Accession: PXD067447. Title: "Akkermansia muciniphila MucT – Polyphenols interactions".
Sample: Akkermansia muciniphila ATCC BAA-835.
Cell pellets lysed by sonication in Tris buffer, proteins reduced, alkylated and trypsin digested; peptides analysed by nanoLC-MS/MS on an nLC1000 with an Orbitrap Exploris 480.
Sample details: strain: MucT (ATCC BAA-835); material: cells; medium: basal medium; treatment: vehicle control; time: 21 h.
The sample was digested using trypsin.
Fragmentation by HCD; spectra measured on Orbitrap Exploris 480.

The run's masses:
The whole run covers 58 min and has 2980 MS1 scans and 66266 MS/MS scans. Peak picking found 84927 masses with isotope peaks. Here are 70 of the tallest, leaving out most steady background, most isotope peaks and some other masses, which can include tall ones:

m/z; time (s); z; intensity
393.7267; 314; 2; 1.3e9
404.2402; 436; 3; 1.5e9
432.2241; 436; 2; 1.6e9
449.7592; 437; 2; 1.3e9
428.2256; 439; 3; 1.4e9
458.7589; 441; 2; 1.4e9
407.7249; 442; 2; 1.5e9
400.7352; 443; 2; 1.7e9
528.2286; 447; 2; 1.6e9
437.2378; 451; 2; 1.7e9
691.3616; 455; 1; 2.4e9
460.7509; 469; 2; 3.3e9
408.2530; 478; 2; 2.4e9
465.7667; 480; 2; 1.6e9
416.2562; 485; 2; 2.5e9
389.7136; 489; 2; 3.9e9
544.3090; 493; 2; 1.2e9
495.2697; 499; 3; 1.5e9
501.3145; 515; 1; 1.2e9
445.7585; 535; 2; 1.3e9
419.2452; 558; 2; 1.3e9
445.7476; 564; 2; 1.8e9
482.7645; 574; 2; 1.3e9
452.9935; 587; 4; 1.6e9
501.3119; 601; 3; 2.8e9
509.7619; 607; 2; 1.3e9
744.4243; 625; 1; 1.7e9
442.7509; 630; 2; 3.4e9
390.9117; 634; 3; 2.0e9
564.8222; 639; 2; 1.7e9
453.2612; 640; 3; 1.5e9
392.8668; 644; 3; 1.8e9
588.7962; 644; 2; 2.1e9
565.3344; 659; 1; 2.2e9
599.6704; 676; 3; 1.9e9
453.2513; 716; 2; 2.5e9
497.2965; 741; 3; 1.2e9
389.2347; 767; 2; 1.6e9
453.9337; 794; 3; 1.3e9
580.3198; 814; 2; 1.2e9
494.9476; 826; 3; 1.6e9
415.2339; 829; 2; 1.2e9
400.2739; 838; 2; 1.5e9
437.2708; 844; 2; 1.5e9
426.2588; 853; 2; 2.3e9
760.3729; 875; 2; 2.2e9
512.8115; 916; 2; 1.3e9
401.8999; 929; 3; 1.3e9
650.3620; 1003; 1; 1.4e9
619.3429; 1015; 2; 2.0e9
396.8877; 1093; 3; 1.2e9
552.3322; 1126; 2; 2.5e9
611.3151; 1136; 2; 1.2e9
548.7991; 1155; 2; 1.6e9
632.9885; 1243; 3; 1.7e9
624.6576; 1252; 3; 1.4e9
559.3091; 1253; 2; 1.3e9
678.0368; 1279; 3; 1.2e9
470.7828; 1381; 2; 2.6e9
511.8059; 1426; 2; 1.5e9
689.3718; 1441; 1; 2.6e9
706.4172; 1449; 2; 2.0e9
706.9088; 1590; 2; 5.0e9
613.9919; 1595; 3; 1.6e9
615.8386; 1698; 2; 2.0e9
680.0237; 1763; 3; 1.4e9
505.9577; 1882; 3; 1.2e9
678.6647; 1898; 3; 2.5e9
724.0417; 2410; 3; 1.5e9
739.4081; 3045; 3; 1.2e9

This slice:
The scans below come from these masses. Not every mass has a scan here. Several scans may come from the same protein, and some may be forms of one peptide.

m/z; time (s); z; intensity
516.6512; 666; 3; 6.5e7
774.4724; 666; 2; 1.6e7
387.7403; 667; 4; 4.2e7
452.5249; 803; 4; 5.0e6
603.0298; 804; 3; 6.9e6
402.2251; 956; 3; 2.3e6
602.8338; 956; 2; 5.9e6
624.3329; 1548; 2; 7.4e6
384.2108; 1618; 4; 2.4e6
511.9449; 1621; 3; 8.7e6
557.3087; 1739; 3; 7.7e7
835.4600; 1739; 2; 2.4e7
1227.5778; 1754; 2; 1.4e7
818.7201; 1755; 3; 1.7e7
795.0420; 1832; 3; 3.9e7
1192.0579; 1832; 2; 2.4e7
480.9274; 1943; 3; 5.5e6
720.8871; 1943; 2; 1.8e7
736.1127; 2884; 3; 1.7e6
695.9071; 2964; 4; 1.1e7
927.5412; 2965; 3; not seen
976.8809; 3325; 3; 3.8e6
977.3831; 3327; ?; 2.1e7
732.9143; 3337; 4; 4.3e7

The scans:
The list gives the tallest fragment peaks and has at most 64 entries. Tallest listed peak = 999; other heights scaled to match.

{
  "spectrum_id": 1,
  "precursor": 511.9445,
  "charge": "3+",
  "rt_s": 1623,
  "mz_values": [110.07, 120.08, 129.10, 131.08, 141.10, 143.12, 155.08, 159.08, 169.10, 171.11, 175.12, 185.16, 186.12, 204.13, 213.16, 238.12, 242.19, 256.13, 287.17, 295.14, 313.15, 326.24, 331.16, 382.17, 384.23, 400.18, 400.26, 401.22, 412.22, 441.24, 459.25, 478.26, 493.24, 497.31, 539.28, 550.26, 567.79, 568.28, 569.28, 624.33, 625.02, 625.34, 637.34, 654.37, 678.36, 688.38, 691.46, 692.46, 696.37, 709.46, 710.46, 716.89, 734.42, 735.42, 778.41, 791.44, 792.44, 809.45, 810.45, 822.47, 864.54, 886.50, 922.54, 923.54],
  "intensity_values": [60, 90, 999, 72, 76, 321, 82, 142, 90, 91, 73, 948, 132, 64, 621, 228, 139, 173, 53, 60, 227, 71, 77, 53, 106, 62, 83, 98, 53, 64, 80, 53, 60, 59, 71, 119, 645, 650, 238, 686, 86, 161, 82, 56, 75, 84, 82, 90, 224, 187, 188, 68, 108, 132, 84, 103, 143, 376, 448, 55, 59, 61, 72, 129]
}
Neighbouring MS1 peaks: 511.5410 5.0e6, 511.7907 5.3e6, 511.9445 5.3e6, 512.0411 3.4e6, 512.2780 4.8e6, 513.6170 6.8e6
Assignments: 120.08 (imm. F) | 131.08 (a2) | 159.08 (b2) | 175.12 (y1) | 287.17 (b3) | 400.26 (b4) | 401.22 (y6 2+) | 459.25 (y11 3+) | 478.26 (y12 3+) | 539.28 (y8 2+) | 567.79 (y9 2+) | 624.33 (y10 2+) | 637.34 (y5-NH3) | 654.37 (y5) | 688.38 (y11 2+) | 716.89 (y12 2+)
Suggested sequence: TGKIGFEFPPRER
P(correct): 0.99
Other contenders: n/a
From: DNA topoisomerase (Amuc_0898, B2UQJ6)

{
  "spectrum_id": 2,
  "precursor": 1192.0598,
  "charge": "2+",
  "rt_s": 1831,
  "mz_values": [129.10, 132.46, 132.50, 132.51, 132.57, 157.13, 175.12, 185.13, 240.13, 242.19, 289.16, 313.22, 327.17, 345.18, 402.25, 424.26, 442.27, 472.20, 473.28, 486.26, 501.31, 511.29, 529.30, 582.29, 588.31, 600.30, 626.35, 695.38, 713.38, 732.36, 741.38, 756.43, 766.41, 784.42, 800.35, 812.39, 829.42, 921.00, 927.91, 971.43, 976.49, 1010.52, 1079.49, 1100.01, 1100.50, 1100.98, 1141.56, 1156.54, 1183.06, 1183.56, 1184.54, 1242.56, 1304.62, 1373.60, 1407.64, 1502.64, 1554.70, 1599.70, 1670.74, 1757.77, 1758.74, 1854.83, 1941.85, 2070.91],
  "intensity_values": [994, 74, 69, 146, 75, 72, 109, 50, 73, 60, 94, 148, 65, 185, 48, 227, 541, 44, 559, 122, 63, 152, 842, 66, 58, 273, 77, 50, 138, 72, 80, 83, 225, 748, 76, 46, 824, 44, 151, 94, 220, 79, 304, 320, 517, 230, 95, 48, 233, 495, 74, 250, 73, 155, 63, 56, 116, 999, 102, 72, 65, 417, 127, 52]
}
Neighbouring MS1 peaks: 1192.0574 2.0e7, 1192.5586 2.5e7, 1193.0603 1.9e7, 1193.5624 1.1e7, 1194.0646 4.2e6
Assignments: 157.13 (a2) | 175.12 (y1) | 185.13 (b2) | 242.19 (internal-LK) | 289.16 (y2) | 313.22 (b3) | 327.17 (internal-KES-H2O) | 345.18 (internal-KES) | 402.25 (y3) | 424.26 (b4-H2O) | 442.27 (b4) | 473.28 (y4) | 501.31 (a5) | 511.29 (b5-H2O) | 529.30 (b5) | 588.31 (y5) | 626.35 (b6) | 695.38 (b7-H2O) | 713.38 (b7) | 732.36 (y7) | 756.43 (a8) | 766.41 (b8-H2O) | 784.42 (b8) | 800.35 (y14 2+) | 812.39 (y8-NH3) | 829.42 (y8) | 927.91 (y17 2+) | 971.43 (y18 2+) | 976.49 (y9) | 1010.52 (b10) | 1079.49 (y10) | 1100.01 (y20 2+) | 1141.56 (b11) | 1156.54 (y21 2+) | 1183.06 (parent-H2O 2+) | 1183.56 (parent-H2O 2+ iso1) | 1242.56 (y11) | 1304.62 (b12) | 1373.60 (y12) | 1407.64 (b13) | 1502.64 (y13) | 1554.70 (b14) | 1599.70 (y14) | 1670.74 (y15) | 1757.77 (y16) | 1854.83 (y17) | 1941.85 (y18)
Suggested sequence: ALKESPSAPEMYCFPGSDAINR
P(correct): 0.99
Other contenders: n/a
From: Phosphoribosylamine--glycine ligase (purD, B2UN65)

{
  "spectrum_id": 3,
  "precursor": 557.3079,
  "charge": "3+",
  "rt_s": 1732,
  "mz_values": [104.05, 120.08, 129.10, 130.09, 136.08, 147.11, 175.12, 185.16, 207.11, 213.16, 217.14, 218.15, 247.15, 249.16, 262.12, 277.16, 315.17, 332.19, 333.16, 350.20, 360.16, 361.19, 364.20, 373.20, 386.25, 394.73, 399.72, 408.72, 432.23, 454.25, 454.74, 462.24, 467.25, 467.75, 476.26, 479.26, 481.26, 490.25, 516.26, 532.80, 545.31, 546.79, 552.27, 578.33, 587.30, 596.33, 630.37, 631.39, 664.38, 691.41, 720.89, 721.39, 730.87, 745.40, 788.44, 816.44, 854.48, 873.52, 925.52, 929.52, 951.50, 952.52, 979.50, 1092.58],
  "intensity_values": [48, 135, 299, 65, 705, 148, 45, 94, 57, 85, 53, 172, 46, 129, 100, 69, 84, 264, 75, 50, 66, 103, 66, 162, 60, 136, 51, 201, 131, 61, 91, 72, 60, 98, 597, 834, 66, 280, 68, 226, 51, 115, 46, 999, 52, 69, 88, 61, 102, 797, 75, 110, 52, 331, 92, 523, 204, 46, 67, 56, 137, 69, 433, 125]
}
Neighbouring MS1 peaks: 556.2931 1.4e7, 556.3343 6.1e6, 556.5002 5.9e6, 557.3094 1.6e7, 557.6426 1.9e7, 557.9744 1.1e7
Assignments: 120.08 (imm. F) | 129.10 (y1-H2O) | 130.09 (y1-NH3) | 136.08 (imm. Y) | 147.11 (y1) | 185.16 (internal-LV-CO) | 213.16 (internal-LV) | 218.15 (y2) | 247.15 (internal-VF) | 249.16 (internal-YL-CO) | 262.12 (internal-FN) | 277.16 (internal-YL) | 315.17 (y3-NH3) | 332.19 (y3) | 333.16 (internal-FNA) | 360.16 (internal-PFD) | 364.20 (b6-H2O 2+) | 373.20 (b6 2+) | 386.25 (b3) | 399.72 (b7-H2O 2+) | 408.72 (b7 2+) | 432.23 (internal-VFNA) | 462.24 (y4-NH3) | 479.26 (y4) | 490.25 (b8 2+) | 546.79 (b9 2+) | 578.33 (y5) | 596.33 (b10 2+) | 630.37 (b5) | 691.41 (y6) | 720.89 (y12 2+) | 721.39 (y12 2+ iso1) | 745.40 (b6) | 788.44 (a7) | 816.44 (b7) | 854.48 (y7) | 925.52 (y8) | 951.50 (a8) | 979.50 (b8) | 1092.58 (b9)
Suggested sequence: TKRPFDAYLVFNAK
P(correct): 0.99
Other contenders: n/a
From: DNA topoisomerase (Amuc_0898, B2UQJ6)

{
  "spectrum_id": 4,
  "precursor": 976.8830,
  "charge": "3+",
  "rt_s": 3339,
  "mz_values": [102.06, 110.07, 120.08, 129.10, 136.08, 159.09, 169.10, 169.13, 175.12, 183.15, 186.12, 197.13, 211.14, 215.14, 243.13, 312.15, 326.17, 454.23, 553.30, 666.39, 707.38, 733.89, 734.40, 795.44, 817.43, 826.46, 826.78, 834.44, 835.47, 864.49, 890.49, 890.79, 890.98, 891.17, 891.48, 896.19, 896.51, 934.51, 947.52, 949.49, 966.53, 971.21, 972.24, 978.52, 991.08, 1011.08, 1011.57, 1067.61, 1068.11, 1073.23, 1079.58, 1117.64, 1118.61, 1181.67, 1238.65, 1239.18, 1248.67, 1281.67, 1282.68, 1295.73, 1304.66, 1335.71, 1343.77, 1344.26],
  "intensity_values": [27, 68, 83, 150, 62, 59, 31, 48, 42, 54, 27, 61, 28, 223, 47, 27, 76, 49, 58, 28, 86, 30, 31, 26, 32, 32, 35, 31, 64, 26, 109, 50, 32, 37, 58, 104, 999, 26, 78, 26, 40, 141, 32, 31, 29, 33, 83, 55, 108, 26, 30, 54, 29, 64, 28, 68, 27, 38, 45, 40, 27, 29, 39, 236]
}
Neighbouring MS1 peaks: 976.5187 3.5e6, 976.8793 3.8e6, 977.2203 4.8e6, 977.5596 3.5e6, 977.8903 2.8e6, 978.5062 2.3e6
Assignments: 102.06 (a1) | 120.08 (imm. F) | 175.12 (y1) | 215.14 (a2) | 243.13 (b2) | 326.17 (internal-PLD) | 454.23 (internal-PLDQ) | 553.30 (internal-PLDQV) | 666.39 (internal-PLDQVL) | 707.38 (y6) | 733.89 (y13 2+) | 734.40 (y13 2+ iso1) | 795.44 (b7) | 835.47 (y7) | 890.49 (b8-H2O) | 891.48 (b8-NH3) | 949.49 (y8-NH3) | 966.53 (y8) | 971.21 (parent-NH3 3+) | 1011.08 (y18 2+) | 1067.61 (y19 2+) | 1068.11 (y19 2+ iso1) | 1281.67 (y11) | 1282.68 (y11 iso1) | 1343.77 (y24 2+)
Suggested sequence: EIPLDQVLKILAEGKSDLMKGFISQR
P(correct): 0.90
Other contenders: n/a
From: DNA topoisomerase (Amuc_0898, B2UQJ6)

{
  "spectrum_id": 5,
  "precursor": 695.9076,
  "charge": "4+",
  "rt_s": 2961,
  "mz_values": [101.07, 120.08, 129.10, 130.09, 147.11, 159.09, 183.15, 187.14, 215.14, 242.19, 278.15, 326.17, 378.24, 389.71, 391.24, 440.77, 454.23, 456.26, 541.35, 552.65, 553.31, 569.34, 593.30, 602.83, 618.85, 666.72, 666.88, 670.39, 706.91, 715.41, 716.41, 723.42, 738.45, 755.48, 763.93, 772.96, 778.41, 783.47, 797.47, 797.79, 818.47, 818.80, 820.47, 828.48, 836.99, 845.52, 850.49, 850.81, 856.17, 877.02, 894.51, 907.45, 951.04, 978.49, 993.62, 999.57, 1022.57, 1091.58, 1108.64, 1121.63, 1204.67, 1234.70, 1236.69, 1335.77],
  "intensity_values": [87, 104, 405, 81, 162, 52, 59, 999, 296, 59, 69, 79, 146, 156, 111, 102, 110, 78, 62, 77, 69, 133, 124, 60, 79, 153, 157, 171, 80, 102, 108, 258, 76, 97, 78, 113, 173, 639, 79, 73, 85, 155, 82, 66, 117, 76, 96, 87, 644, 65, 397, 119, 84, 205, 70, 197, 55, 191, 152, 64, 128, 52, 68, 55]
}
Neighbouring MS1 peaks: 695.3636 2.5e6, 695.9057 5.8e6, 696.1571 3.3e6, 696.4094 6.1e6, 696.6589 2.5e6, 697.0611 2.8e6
Assignments: 101.07 (imm. Q) | 129.10 (y1-H2O) | 130.09 (y1-NH3) | 147.11 (y1) | 187.14 (a2) | 215.14 (b2) | 242.19 (internal-LK) | 278.15 (y2) | 326.17 (internal-PLD) | 389.71 (y7 2+) | 391.24 (y3) | 440.77 (b8 2+) | 454.23 (y8 2+) | 456.26 (internal-LGRE) | 541.35 (b5) | 593.30 (y5) | 602.83 (y11 2+) | 618.85 (b11 2+) | 666.72 (y18 3+) | 666.88 (y12 2+) | 670.39 (b6) | 716.41 (b13-NH3 2+) | 723.42 (y13 2+) | 755.48 (a7) | 772.96 (y14 2+) | 778.41 (y7) | 783.47 (b7) | 797.47 (b22 3+) | 818.47 (y22 3+) | 828.48 (y15-NH3 2+) | 836.99 (y15 2+) | 845.52 (b15 2+) | 856.17 (y23 3+) | 894.51 (y16 2+) | 907.45 (y8) | 951.04 (y17 2+) | 978.49 (y9) | 993.62 (b9) | 999.57 (y18 2+) | 1091.58 (y10) | 1108.64 (b10) | 1204.67 (y11) | 1236.69 (b11) | 1335.77 (b12)
Suggested sequence: TILGREIPLDQVLKILAEGKSDLMK
P(correct): 0.99
Other contenders: n/a
From: DNA topoisomerase (Amuc_0898, B2UQJ6)

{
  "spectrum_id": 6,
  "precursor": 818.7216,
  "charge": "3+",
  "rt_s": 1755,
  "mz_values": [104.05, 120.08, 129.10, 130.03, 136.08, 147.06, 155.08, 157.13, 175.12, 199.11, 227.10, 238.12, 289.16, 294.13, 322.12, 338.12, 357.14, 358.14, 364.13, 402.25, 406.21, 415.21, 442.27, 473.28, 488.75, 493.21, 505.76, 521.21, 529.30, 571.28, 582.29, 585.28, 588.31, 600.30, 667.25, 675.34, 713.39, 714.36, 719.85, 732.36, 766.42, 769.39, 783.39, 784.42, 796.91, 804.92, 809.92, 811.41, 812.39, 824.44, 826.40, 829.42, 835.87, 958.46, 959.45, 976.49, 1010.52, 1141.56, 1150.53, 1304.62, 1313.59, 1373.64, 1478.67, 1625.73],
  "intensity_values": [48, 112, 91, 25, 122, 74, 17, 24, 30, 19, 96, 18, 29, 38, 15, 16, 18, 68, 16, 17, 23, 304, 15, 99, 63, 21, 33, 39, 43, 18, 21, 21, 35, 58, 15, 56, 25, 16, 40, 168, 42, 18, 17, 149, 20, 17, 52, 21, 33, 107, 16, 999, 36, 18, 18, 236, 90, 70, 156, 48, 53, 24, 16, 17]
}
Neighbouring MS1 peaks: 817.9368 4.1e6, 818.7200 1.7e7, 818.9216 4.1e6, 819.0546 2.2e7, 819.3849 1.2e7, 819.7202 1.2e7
Compared with scan 2, this peptide measures about 71.04 Da heavier. Shared peaks include scan 2's y1, y2, y3, y4, y5, y7, y8 and y9. Shifted by that mass, divided by the ion's charge: that scan's b13 to 1478.67, b14 to 1625.73, y10 to 1150.53, y11 to 1313.59, y14 2+ to 835.87.
Assignments: 104.05 (imm. M) | 120.08 (imm. F) | 136.08 (imm. Y) | 155.08 (internal-PG) | 157.13 (a2) | 175.12 (y1) | 199.11 (internal-PE-CO) | 227.10 (internal-PE) | 289.16 (y2) | 294.13 (internal-C[Propionamide]F-CO) | 322.12 (internal-C[Propionamide]F) | 338.12 (internal-YC[Propionamide]) | 357.14 (internal-PGSD) | 358.14 (internal-PEM) | 402.25 (y3) | 406.21 (y8-H2O 2+) | 415.21 (y8 2+) | 442.27 (b4) | 473.28 (y4) | 488.75 (y9 2+) | 505.76 (b10 2+) | 521.21 (internal-PEMY) | 529.30 (b5) | 571.28 (b11 2+) | 588.31 (y5) | 675.34 (y6) | 713.39 (b7) | 714.36 (y7-H2O) | 732.36 (y7) | 766.42 (b8-H2O) | 784.42 (b8) | 811.41 (y8-H2O) | 812.39 (y8-NH3) | 829.42 (y8) | 835.87 (y14 2+) | 959.45 (y9-NH3) | 976.49 (y9) | 1010.52 (b10) | 1141.56 (b11) | 1150.53 (y10) | 1304.62 (b12) | 1313.59 (y11) | 1478.67 (b13) | 1625.73 (b14)
Suggested sequence: ALKESPSAPEMYC[Propionamide]FPGSDAINR
P(correct): 0.90
Other contenders: n/a
From: Phosphoribosylamine--glycine ligase (purD, B2UN65)

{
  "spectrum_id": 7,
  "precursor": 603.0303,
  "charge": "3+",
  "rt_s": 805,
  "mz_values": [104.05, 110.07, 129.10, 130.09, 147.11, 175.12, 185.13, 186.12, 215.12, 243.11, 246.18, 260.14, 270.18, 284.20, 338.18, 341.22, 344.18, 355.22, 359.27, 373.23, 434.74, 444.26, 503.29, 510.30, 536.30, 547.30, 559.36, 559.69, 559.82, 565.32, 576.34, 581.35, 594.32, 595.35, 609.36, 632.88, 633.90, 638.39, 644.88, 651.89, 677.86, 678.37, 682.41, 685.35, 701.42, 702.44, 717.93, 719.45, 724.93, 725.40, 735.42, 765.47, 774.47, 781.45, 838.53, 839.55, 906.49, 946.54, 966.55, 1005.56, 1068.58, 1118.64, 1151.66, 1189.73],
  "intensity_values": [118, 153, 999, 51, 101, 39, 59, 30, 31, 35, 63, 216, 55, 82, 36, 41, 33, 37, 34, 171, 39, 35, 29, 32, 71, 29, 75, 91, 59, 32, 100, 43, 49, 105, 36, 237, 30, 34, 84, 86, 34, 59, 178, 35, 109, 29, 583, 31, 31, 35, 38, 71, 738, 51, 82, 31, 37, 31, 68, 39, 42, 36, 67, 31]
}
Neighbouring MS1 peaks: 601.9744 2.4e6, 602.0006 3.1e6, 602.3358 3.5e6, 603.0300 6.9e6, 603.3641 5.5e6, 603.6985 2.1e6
Assignments: 104.05 (imm. M) | 110.07 (imm. H) | 129.10 (y1-H2O) | 130.09 (y1-NH3) | 147.11 (y1) | 185.13 (internal-IA) | 186.12 (internal-GK) | 243.11 (b2-NH3) | 246.18 (y2) | 260.14 (b2) | 270.18 (internal-VIG) | 284.20 (internal-IAV) | 341.22 (internal-AVIG) | 355.22 (b3-H2O) | 359.27 (y3) | 373.23 (b3) | 444.26 (b4) | 576.34 (y11 2+) | 632.88 (y12 2+) | 682.41 (y13 2+) | 717.93 (y14 2+) | 765.47 (y15-H2O 2+) | 774.47 (y15 2+) | 781.45 (b15 2+) | 838.53 (y16 2+) | 966.55 (y9) | 1151.66 (y11)
Suggested sequence: MKIAVIGKGGREHALVK
P(correct): 0.99
Other contenders: n/a
From: Phosphoribosylamine--glycine ligase (purD, B2UN65)

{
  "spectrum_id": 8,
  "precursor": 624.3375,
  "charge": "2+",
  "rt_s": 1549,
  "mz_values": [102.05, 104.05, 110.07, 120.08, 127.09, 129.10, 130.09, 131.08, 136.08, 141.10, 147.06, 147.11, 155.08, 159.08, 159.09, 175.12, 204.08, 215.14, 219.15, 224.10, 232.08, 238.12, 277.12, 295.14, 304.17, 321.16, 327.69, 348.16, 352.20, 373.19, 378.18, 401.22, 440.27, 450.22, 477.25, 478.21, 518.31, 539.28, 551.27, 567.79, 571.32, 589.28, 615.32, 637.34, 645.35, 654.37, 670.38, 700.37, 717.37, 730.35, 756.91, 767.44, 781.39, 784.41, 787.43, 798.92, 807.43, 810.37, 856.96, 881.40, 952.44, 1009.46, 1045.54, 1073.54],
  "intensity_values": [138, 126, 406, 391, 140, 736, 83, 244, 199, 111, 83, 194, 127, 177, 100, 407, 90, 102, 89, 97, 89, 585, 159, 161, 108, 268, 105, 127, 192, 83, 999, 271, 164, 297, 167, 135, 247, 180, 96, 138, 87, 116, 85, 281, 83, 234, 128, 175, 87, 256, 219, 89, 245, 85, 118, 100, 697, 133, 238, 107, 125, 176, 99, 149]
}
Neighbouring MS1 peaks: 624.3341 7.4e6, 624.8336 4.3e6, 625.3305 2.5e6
Compared with scan 1, the neutral mass is about 286.15 Da lighter. Shared peaks include that scan's y1, y5, y6 2+, y8 2+ and y9 2+.
Assignments: 102.05 (imm. E) | 120.08 (imm. F) | 175.12 (y1) | 327.69 (y5 2+) | 401.22 (y6 2+) | 539.28 (y8 2+) | 567.79 (y9 2+) | 615.32 (parent-H2O 2+) | 637.34 (y5-NH3) | 654.37 (y5) | 784.41 (y6-NH3) | 1045.54 (a9) | 1073.54 (b9)
Suggested sequence: IGFEFPPRER
P(correct): 0.90
Other contenders: n/a
From: DNA topoisomerase (Amuc_0898, B2UQJ6)

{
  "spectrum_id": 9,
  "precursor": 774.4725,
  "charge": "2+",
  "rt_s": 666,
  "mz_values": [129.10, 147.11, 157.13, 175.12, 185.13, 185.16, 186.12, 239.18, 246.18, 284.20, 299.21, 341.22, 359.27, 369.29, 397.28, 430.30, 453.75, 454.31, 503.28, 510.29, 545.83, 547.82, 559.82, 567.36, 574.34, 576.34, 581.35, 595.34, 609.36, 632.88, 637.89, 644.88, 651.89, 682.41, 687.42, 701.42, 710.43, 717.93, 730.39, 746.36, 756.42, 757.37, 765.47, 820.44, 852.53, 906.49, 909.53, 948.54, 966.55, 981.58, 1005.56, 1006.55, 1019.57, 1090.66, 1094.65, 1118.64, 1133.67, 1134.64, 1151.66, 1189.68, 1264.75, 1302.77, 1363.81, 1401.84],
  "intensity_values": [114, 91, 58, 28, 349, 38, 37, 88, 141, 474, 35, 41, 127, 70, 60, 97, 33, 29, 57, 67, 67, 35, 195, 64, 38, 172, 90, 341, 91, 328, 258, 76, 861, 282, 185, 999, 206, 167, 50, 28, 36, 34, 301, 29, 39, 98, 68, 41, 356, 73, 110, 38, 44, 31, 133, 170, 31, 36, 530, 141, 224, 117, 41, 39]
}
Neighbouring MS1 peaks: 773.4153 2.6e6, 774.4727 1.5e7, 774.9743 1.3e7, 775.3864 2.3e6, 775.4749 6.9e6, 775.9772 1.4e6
Against scan 7, this peptide measures about 259.14 Da lighter. Shared peaks include that scan's y2, y3, y9, y11, y11 2+, y12 2+, y13 2+ and y14 2+. Shifted by that mass, divided by the ion's charge: scan 7's b4 to 185.13 (b2 here), b15 2+ to 651.89 (b13 2+ here).
Assignments: 129.10 (y1-H2O) | 147.11 (y1) | 157.13 (a2) | 185.13 (b2) | 186.12 (internal-GK) | 246.18 (y2) | 284.20 (b3) | 299.21 (internal-IGK) | 341.22 (internal-AVIG) | 359.27 (y3) | 369.29 (a4) | 397.28 (b4) | 430.30 (y4) | 547.82 (y10 2+) | 559.82 (b11 2+) | 567.36 (y5) | 576.34 (y11 2+) | 595.34 (b12 2+) | 632.88 (y12 2+) | 651.89 (b13 2+) | 682.41 (y13 2+) | 701.42 (b14 2+) | 717.93 (y14 2+) | 765.47 (parent-H2O 2+) | 852.53 (b9) | 909.53 (y8) | 948.54 (y9-H2O) | 966.55 (y9) | 981.58 (b10) | 1094.65 (y10) | 1118.64 (b11) | 1134.64 (y11-NH3) | 1151.66 (y11) | 1189.68 (b12) | 1264.75 (y12) | 1302.77 (b13) | 1363.81 (y13) | 1401.84 (b14)
Suggested sequence: IAVIGKGGREHALVK
P(correct): 0.99
Other contenders: n/a
From: Phosphoribosylamine--glycine ligase (purD, B2UN65)

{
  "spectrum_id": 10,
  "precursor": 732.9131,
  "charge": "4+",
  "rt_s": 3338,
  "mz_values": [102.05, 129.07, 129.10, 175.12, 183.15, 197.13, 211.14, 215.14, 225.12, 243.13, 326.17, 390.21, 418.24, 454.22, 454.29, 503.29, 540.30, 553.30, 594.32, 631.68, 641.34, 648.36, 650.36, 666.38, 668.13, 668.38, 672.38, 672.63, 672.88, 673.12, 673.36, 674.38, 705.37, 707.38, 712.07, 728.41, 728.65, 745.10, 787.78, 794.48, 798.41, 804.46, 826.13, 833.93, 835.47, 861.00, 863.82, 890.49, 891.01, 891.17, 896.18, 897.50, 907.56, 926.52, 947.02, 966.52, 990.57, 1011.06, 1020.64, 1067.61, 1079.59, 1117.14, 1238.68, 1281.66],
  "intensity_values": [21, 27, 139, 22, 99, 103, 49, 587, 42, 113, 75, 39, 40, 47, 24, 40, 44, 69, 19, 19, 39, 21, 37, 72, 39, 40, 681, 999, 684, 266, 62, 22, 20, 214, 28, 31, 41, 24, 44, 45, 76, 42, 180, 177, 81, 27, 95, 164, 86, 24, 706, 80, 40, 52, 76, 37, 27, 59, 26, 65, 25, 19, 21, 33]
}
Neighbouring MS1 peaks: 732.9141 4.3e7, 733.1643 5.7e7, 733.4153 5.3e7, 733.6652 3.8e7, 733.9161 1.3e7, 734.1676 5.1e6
The same neutral mass as scan 4, at another charge and at about the same time. Recurring here: that scan's b2, y1, y6, y7, y8, y11, y18 2+ and y19 2+.
Assignments: 102.05 (a1) | 175.12 (y1) | 183.15 (internal-IP-CO) | 211.14 (internal-IP) | 215.14 (a2) | 225.12 (b2-H2O) | 243.13 (b2) | 326.17 (internal-PLD) | 390.21 (y3) | 418.24 (y7 2+) | 503.29 (y4) | 540.30 (y9 2+) | 553.30 (internal-PLDQV) | 631.68 (y17 3+) | 641.34 (y11 2+) | 650.36 (y5) | 666.38 (internal-PLDQVL) | 672.38 (y24 4+) | 672.63 (y24 4+ iso1) | 672.88 (y24 4+ iso2) | 673.12 (y24 4+ iso3) | 674.38 (y18 3+) | 705.37 (y12 2+) | 707.38 (y6) | 712.07 (y19 3+) | 728.41 (parent-H2O 4+) | 728.65 (parent-NH3 4+) | 745.10 (y20 3+) | 787.78 (y21 3+) | 798.41 (y14 2+) | 826.13 (y22 3+) | 833.93 (y15 2+) | 835.47 (y7) | 863.82 (y23 3+) | 896.18 (y24 3+) | 947.02 (y17 2+) | 966.52 (y8) | 1011.06 (y18 2+) | 1067.61 (y19 2+) | 1079.59 (y9) | 1117.14 (y20 2+) | 1238.68 (y22 2+) | 1281.66 (y11)
Suggested sequence: EIPLDQVLKILAEGKSDLMKGFISQR
P(correct): 0.99
Other contenders: n/a
From: DNA topoisomerase (Amuc_0898, B2UQJ6)

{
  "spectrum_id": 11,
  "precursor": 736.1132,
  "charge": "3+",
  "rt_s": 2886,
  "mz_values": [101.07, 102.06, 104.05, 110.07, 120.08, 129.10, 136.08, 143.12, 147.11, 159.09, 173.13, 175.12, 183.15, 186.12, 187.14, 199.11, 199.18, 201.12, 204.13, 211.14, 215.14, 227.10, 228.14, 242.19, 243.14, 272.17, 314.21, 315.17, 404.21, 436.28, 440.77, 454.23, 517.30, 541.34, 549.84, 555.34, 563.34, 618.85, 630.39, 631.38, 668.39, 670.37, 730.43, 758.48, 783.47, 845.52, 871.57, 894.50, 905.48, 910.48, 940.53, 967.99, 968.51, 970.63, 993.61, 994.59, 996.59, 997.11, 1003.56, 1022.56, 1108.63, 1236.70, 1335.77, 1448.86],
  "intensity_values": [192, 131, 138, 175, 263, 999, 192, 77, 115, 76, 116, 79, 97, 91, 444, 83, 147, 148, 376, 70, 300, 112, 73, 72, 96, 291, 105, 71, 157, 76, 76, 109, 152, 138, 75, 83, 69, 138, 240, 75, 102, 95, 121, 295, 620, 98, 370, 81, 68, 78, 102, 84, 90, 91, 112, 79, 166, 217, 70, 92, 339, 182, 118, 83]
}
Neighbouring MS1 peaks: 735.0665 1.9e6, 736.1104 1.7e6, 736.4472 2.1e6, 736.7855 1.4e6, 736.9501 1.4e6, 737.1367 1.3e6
Compared with scan 5, the neutral mass is about 574.28 Da lighter. The peaks in common include scan 5's b8 2+, b9, b10, b11, b11 2+, b12, b15 2+ and y1. Moved by the same mass, divided by the ion's charge: scan 5's y7 to 204.13 (y2 here), y9 to 404.21 (y4 here), y10 to 517.30 (y5 here), y11 to 630.39 (y6 here), y13 2+ to 436.28 (y8 2+ here).
Assignments: 101.07 (imm. Q) | 102.06 (imm. E) | 129.10 (y1-H2O) | 147.11 (y1) | 183.15 (internal-IP-CO) | 186.12 (y2-H2O) | 187.14 (a2) | 204.13 (y2) | 211.14 (internal-IP) | 215.14 (b2) | 228.14 (internal-QV) | 242.19 (internal-LK) | 243.14 (internal-EI) | 315.17 (y3-H2O) | 404.21 (y4) | 436.28 (y8 2+) | 440.77 (b8 2+) | 454.23 (internal-PLDQ) | 517.30 (y5) | 541.34 (b5) | 549.84 (y10 2+) | 618.85 (b11 2+) | 630.39 (y6) | 668.39 (b12 2+) | 730.43 (parent-NH3 3+) | 758.48 (y7) | 783.47 (b7) | 845.52 (b15 2+) | 871.57 (y8) | 970.63 (y9) | 993.61 (b9) | 996.59 (y18 2+) | 1108.63 (b10) | 1236.70 (b11) | 1335.77 (b12) | 1448.86 (b13)
Suggested sequence: TILGREIPLDQVLKILAEGK
P(correct): 0.99
Other contenders: n/a
From: DNA topoisomerase (Amuc_0898, B2UQJ6)

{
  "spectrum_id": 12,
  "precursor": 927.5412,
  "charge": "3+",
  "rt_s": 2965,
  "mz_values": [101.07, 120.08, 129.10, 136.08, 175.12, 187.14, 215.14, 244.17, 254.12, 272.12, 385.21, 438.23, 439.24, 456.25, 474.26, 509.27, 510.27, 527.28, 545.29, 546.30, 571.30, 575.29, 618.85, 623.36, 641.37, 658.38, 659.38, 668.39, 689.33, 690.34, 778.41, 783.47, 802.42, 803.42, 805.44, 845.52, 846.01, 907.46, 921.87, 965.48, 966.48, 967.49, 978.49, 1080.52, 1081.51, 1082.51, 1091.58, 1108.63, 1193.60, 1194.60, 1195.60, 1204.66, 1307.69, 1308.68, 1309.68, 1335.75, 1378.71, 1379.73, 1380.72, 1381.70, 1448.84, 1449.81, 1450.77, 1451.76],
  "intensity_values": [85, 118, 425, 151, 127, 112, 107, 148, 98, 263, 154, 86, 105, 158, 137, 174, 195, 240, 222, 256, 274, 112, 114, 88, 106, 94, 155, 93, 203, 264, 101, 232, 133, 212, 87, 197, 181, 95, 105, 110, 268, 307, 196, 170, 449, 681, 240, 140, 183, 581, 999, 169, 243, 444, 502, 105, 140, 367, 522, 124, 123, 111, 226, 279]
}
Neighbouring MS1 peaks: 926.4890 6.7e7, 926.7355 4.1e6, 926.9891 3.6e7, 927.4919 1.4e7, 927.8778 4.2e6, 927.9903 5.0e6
The same neutral mass as scan 5, at another charge and at about the same time. Recurring here: scan 5's b11 2+, b12, b15 2+, y7, y8, y9, y10 and y11.
Assignments: 101.07 (imm. Q) | 129.10 (y1-H2O) | 187.14 (a2) | 215.14 (b2) | 546.30 (y10 2+) | 575.29 (y5-H2O) | 618.85 (b11 2+) | 658.38 (y12-NH3 2+) | 659.38 (b12-H2O 2+) | 668.39 (b12 2+) | 778.41 (y7) | 783.47 (b7) | 845.52 (b15 2+) | 907.46 (y8) | 921.87 (parent-NH3 3+) | 978.49 (y9) | 1091.58 (y10) | 1108.63 (b10) | 1204.66 (y11) | 1335.75 (b12) | 1448.84 (b13)
Suggested sequence: TILGREIPLDQVLKILAEGKSDLMK
P(correct): 0.90
Other contenders: n/a
From: DNA topoisomerase (Amuc_0898, B2UQJ6)

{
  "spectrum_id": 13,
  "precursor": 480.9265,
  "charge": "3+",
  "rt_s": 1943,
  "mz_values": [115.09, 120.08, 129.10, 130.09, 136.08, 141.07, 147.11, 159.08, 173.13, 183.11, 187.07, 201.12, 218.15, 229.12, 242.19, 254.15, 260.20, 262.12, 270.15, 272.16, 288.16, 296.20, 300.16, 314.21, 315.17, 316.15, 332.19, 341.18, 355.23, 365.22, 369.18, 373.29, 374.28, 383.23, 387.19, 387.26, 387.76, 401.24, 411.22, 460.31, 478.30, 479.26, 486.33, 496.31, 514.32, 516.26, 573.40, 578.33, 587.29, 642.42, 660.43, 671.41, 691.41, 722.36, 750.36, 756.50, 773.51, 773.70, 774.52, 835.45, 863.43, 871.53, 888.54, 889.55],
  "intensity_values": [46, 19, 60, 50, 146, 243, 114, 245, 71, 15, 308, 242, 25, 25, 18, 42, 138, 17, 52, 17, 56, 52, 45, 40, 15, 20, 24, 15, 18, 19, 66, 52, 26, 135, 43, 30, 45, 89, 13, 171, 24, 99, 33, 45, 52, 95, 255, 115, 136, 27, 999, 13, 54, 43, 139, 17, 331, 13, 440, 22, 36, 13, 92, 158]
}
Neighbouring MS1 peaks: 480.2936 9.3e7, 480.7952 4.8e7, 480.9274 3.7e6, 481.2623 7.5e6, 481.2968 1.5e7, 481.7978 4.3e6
Against scan 3, the neutral mass is about 229.14 Da lighter. Shared peaks include that scan's y1, y2, y3, y4, y5 and y6. Moved by the same mass: scan 3's b6 to 516.26 (b4 here), b7 to 587.29 (b5 here), b8 to 750.36 (b6 here), b9 to 863.43 (b7 here).
Assignments: 120.08 (imm. F) | 129.10 (y1-H2O) | 130.09 (y1-NH3) | 136.08 (imm. Y) | 147.11 (y1) | 201.12 (y2-NH3) | 218.15 (y2) | 315.17 (y3-NH3) | 332.19 (y3) | 479.26 (y4) | 516.26 (b4) | 578.33 (y5) | 587.29 (b5) | 691.41 (y6) | 722.36 (a6) | 750.36 (b6) | 863.43 (b7)
Suggested sequence: RPFDAYLVFNAK
P(correct): 0.99
Other contenders: n/a
From: DNA topoisomerase (Amuc_0898, B2UQJ6)
Probably mixed in: ADISLSLLK [z=2] - 187.07 (b2) | 260.20 (y2) | 300.16 (b3) | 387.19 (b4) | 460.31 (y4) | 573.40 (y5) | 660.43 (y6) | 773.51 (y7) | 888.54 (y8)

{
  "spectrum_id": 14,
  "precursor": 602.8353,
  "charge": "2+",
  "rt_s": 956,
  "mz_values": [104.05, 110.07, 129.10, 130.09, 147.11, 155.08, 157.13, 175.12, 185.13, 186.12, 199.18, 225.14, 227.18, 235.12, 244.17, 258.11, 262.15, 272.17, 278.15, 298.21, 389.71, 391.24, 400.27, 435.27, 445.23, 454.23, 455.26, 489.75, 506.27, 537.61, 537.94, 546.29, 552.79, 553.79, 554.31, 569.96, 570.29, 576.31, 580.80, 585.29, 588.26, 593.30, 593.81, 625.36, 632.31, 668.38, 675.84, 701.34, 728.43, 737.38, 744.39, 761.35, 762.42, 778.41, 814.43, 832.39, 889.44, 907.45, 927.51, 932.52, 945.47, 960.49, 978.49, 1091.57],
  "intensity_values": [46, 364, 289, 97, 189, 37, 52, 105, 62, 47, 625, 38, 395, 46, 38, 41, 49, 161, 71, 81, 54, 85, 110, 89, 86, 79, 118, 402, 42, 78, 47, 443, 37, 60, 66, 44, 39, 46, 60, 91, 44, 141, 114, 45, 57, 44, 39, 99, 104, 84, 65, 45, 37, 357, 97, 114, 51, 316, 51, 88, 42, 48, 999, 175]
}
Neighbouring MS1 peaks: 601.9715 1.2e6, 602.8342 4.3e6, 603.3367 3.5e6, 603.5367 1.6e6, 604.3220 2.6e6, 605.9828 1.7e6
Compared with scan 5, the neutral mass is about 1575.95 Da lighter. Shared peaks include that scan's y3, y5, y7, y7 2+, y8, y8 2+, y9 and y10.
Assignments: 104.05 (imm. M) | 129.10 (y1-H2O) | 130.09 (y1-NH3) | 147.11 (y1) | 157.13 (internal-LA-CO) | 185.13 (internal-LA) | 186.12 (internal-GK) | 199.18 (a2) | 227.18 (b2) | 258.11 (internal-AEG) | 278.15 (y2) | 298.21 (b3) | 389.71 (y7 2+) | 391.24 (y3) | 445.23 (y8-H2O 2+) | 454.23 (y8 2+) | 455.26 (b9-H2O 2+) | 489.75 (y9 2+) | 506.27 (y4) | 546.29 (y10 2+) | 593.30 (y5) | 778.41 (y7) | 814.43 (b8) | 889.44 (y8-H2O) | 907.45 (y8) | 927.51 (b9) | 960.49 (y9-H2O) | 978.49 (y9) | 1091.57 (y10)
Suggested sequence: ILAEGKSDLMK
P(correct): 0.99
Other contenders: n/a
From: DNA topoisomerase (Amuc_0898, B2UQJ6)

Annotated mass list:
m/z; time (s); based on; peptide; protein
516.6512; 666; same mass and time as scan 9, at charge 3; IAVIGKGGREHALVK; purD
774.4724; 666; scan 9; IAVIGKGGREHALVK; purD
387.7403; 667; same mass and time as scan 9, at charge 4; IAVIGKGGREHALVK; purD
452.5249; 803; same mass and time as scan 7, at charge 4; MKIAVIGKGGREHALVK; purD
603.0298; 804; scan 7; MKIAVIGKGGREHALVK; purD
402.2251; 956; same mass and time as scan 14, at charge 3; ILAEGKSDLMK; DNA topoisomerase (B2UQJ6)
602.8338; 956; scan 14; ILAEGKSDLMK; DNA topoisomerase (B2UQJ6)
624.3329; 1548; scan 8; IGFEFPPRER; DNA topoisomerase (B2UQJ6)
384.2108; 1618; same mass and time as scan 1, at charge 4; TGKIGFEFPPRER; DNA topoisomerase (B2UQJ6)
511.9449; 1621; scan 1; TGKIGFEFPPRER; DNA topoisomerase (B2UQJ6)
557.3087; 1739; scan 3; TKRPFDAYLVFNAK; DNA topoisomerase (B2UQJ6)
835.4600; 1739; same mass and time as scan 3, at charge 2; TKRPFDAYLVFNAK; DNA topoisomerase (B2UQJ6)
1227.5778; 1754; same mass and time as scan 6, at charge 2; ALKESPSAPEMYC[Propionamide]FPGSDAINR; purD
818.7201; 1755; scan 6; ALKESPSAPEMYC[Propionamide]FPGSDAINR; purD
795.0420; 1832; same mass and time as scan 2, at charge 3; ALKESPSAPEMYCFPGSDAINR; purD
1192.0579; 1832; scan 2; ALKESPSAPEMYCFPGSDAINR; purD
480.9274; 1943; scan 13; RPFDAYLVFNAK; DNA topoisomerase (B2UQJ6)
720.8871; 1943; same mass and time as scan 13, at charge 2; RPFDAYLVFNAK; DNA topoisomerase (B2UQJ6)
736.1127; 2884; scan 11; TILGREIPLDQVLKILAEGK; DNA topoisomerase (B2UQJ6)
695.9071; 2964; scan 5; TILGREIPLDQVLKILAEGKSDLMK; DNA topoisomerase (B2UQJ6)
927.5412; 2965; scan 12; TILGREIPLDQVLKILAEGKSDLMK; DNA topoisomerase (B2UQJ6)
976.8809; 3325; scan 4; EIPLDQVLKILAEGKSDLMKGFISQR; DNA topoisomerase (B2UQJ6)
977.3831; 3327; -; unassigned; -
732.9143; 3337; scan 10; EIPLDQVLKILAEGKSDLMKGFISQR; DNA topoisomerase (B2UQJ6)

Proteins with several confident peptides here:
- Scans 1, 3, 4, 5, 8, 10, 11, 12, 13 and 14: 8 peptides of DNA topoisomerase (Amuc_0898, B2UQJ6). These scans cover residues 770-827 of its 869 residues.
- Scans 2, 6, 7 and 9: 3 peptides of Phosphoribosylamine--glycine ligase (purD, B2UN65). These scans cover residues 1-39 of its 418 residues.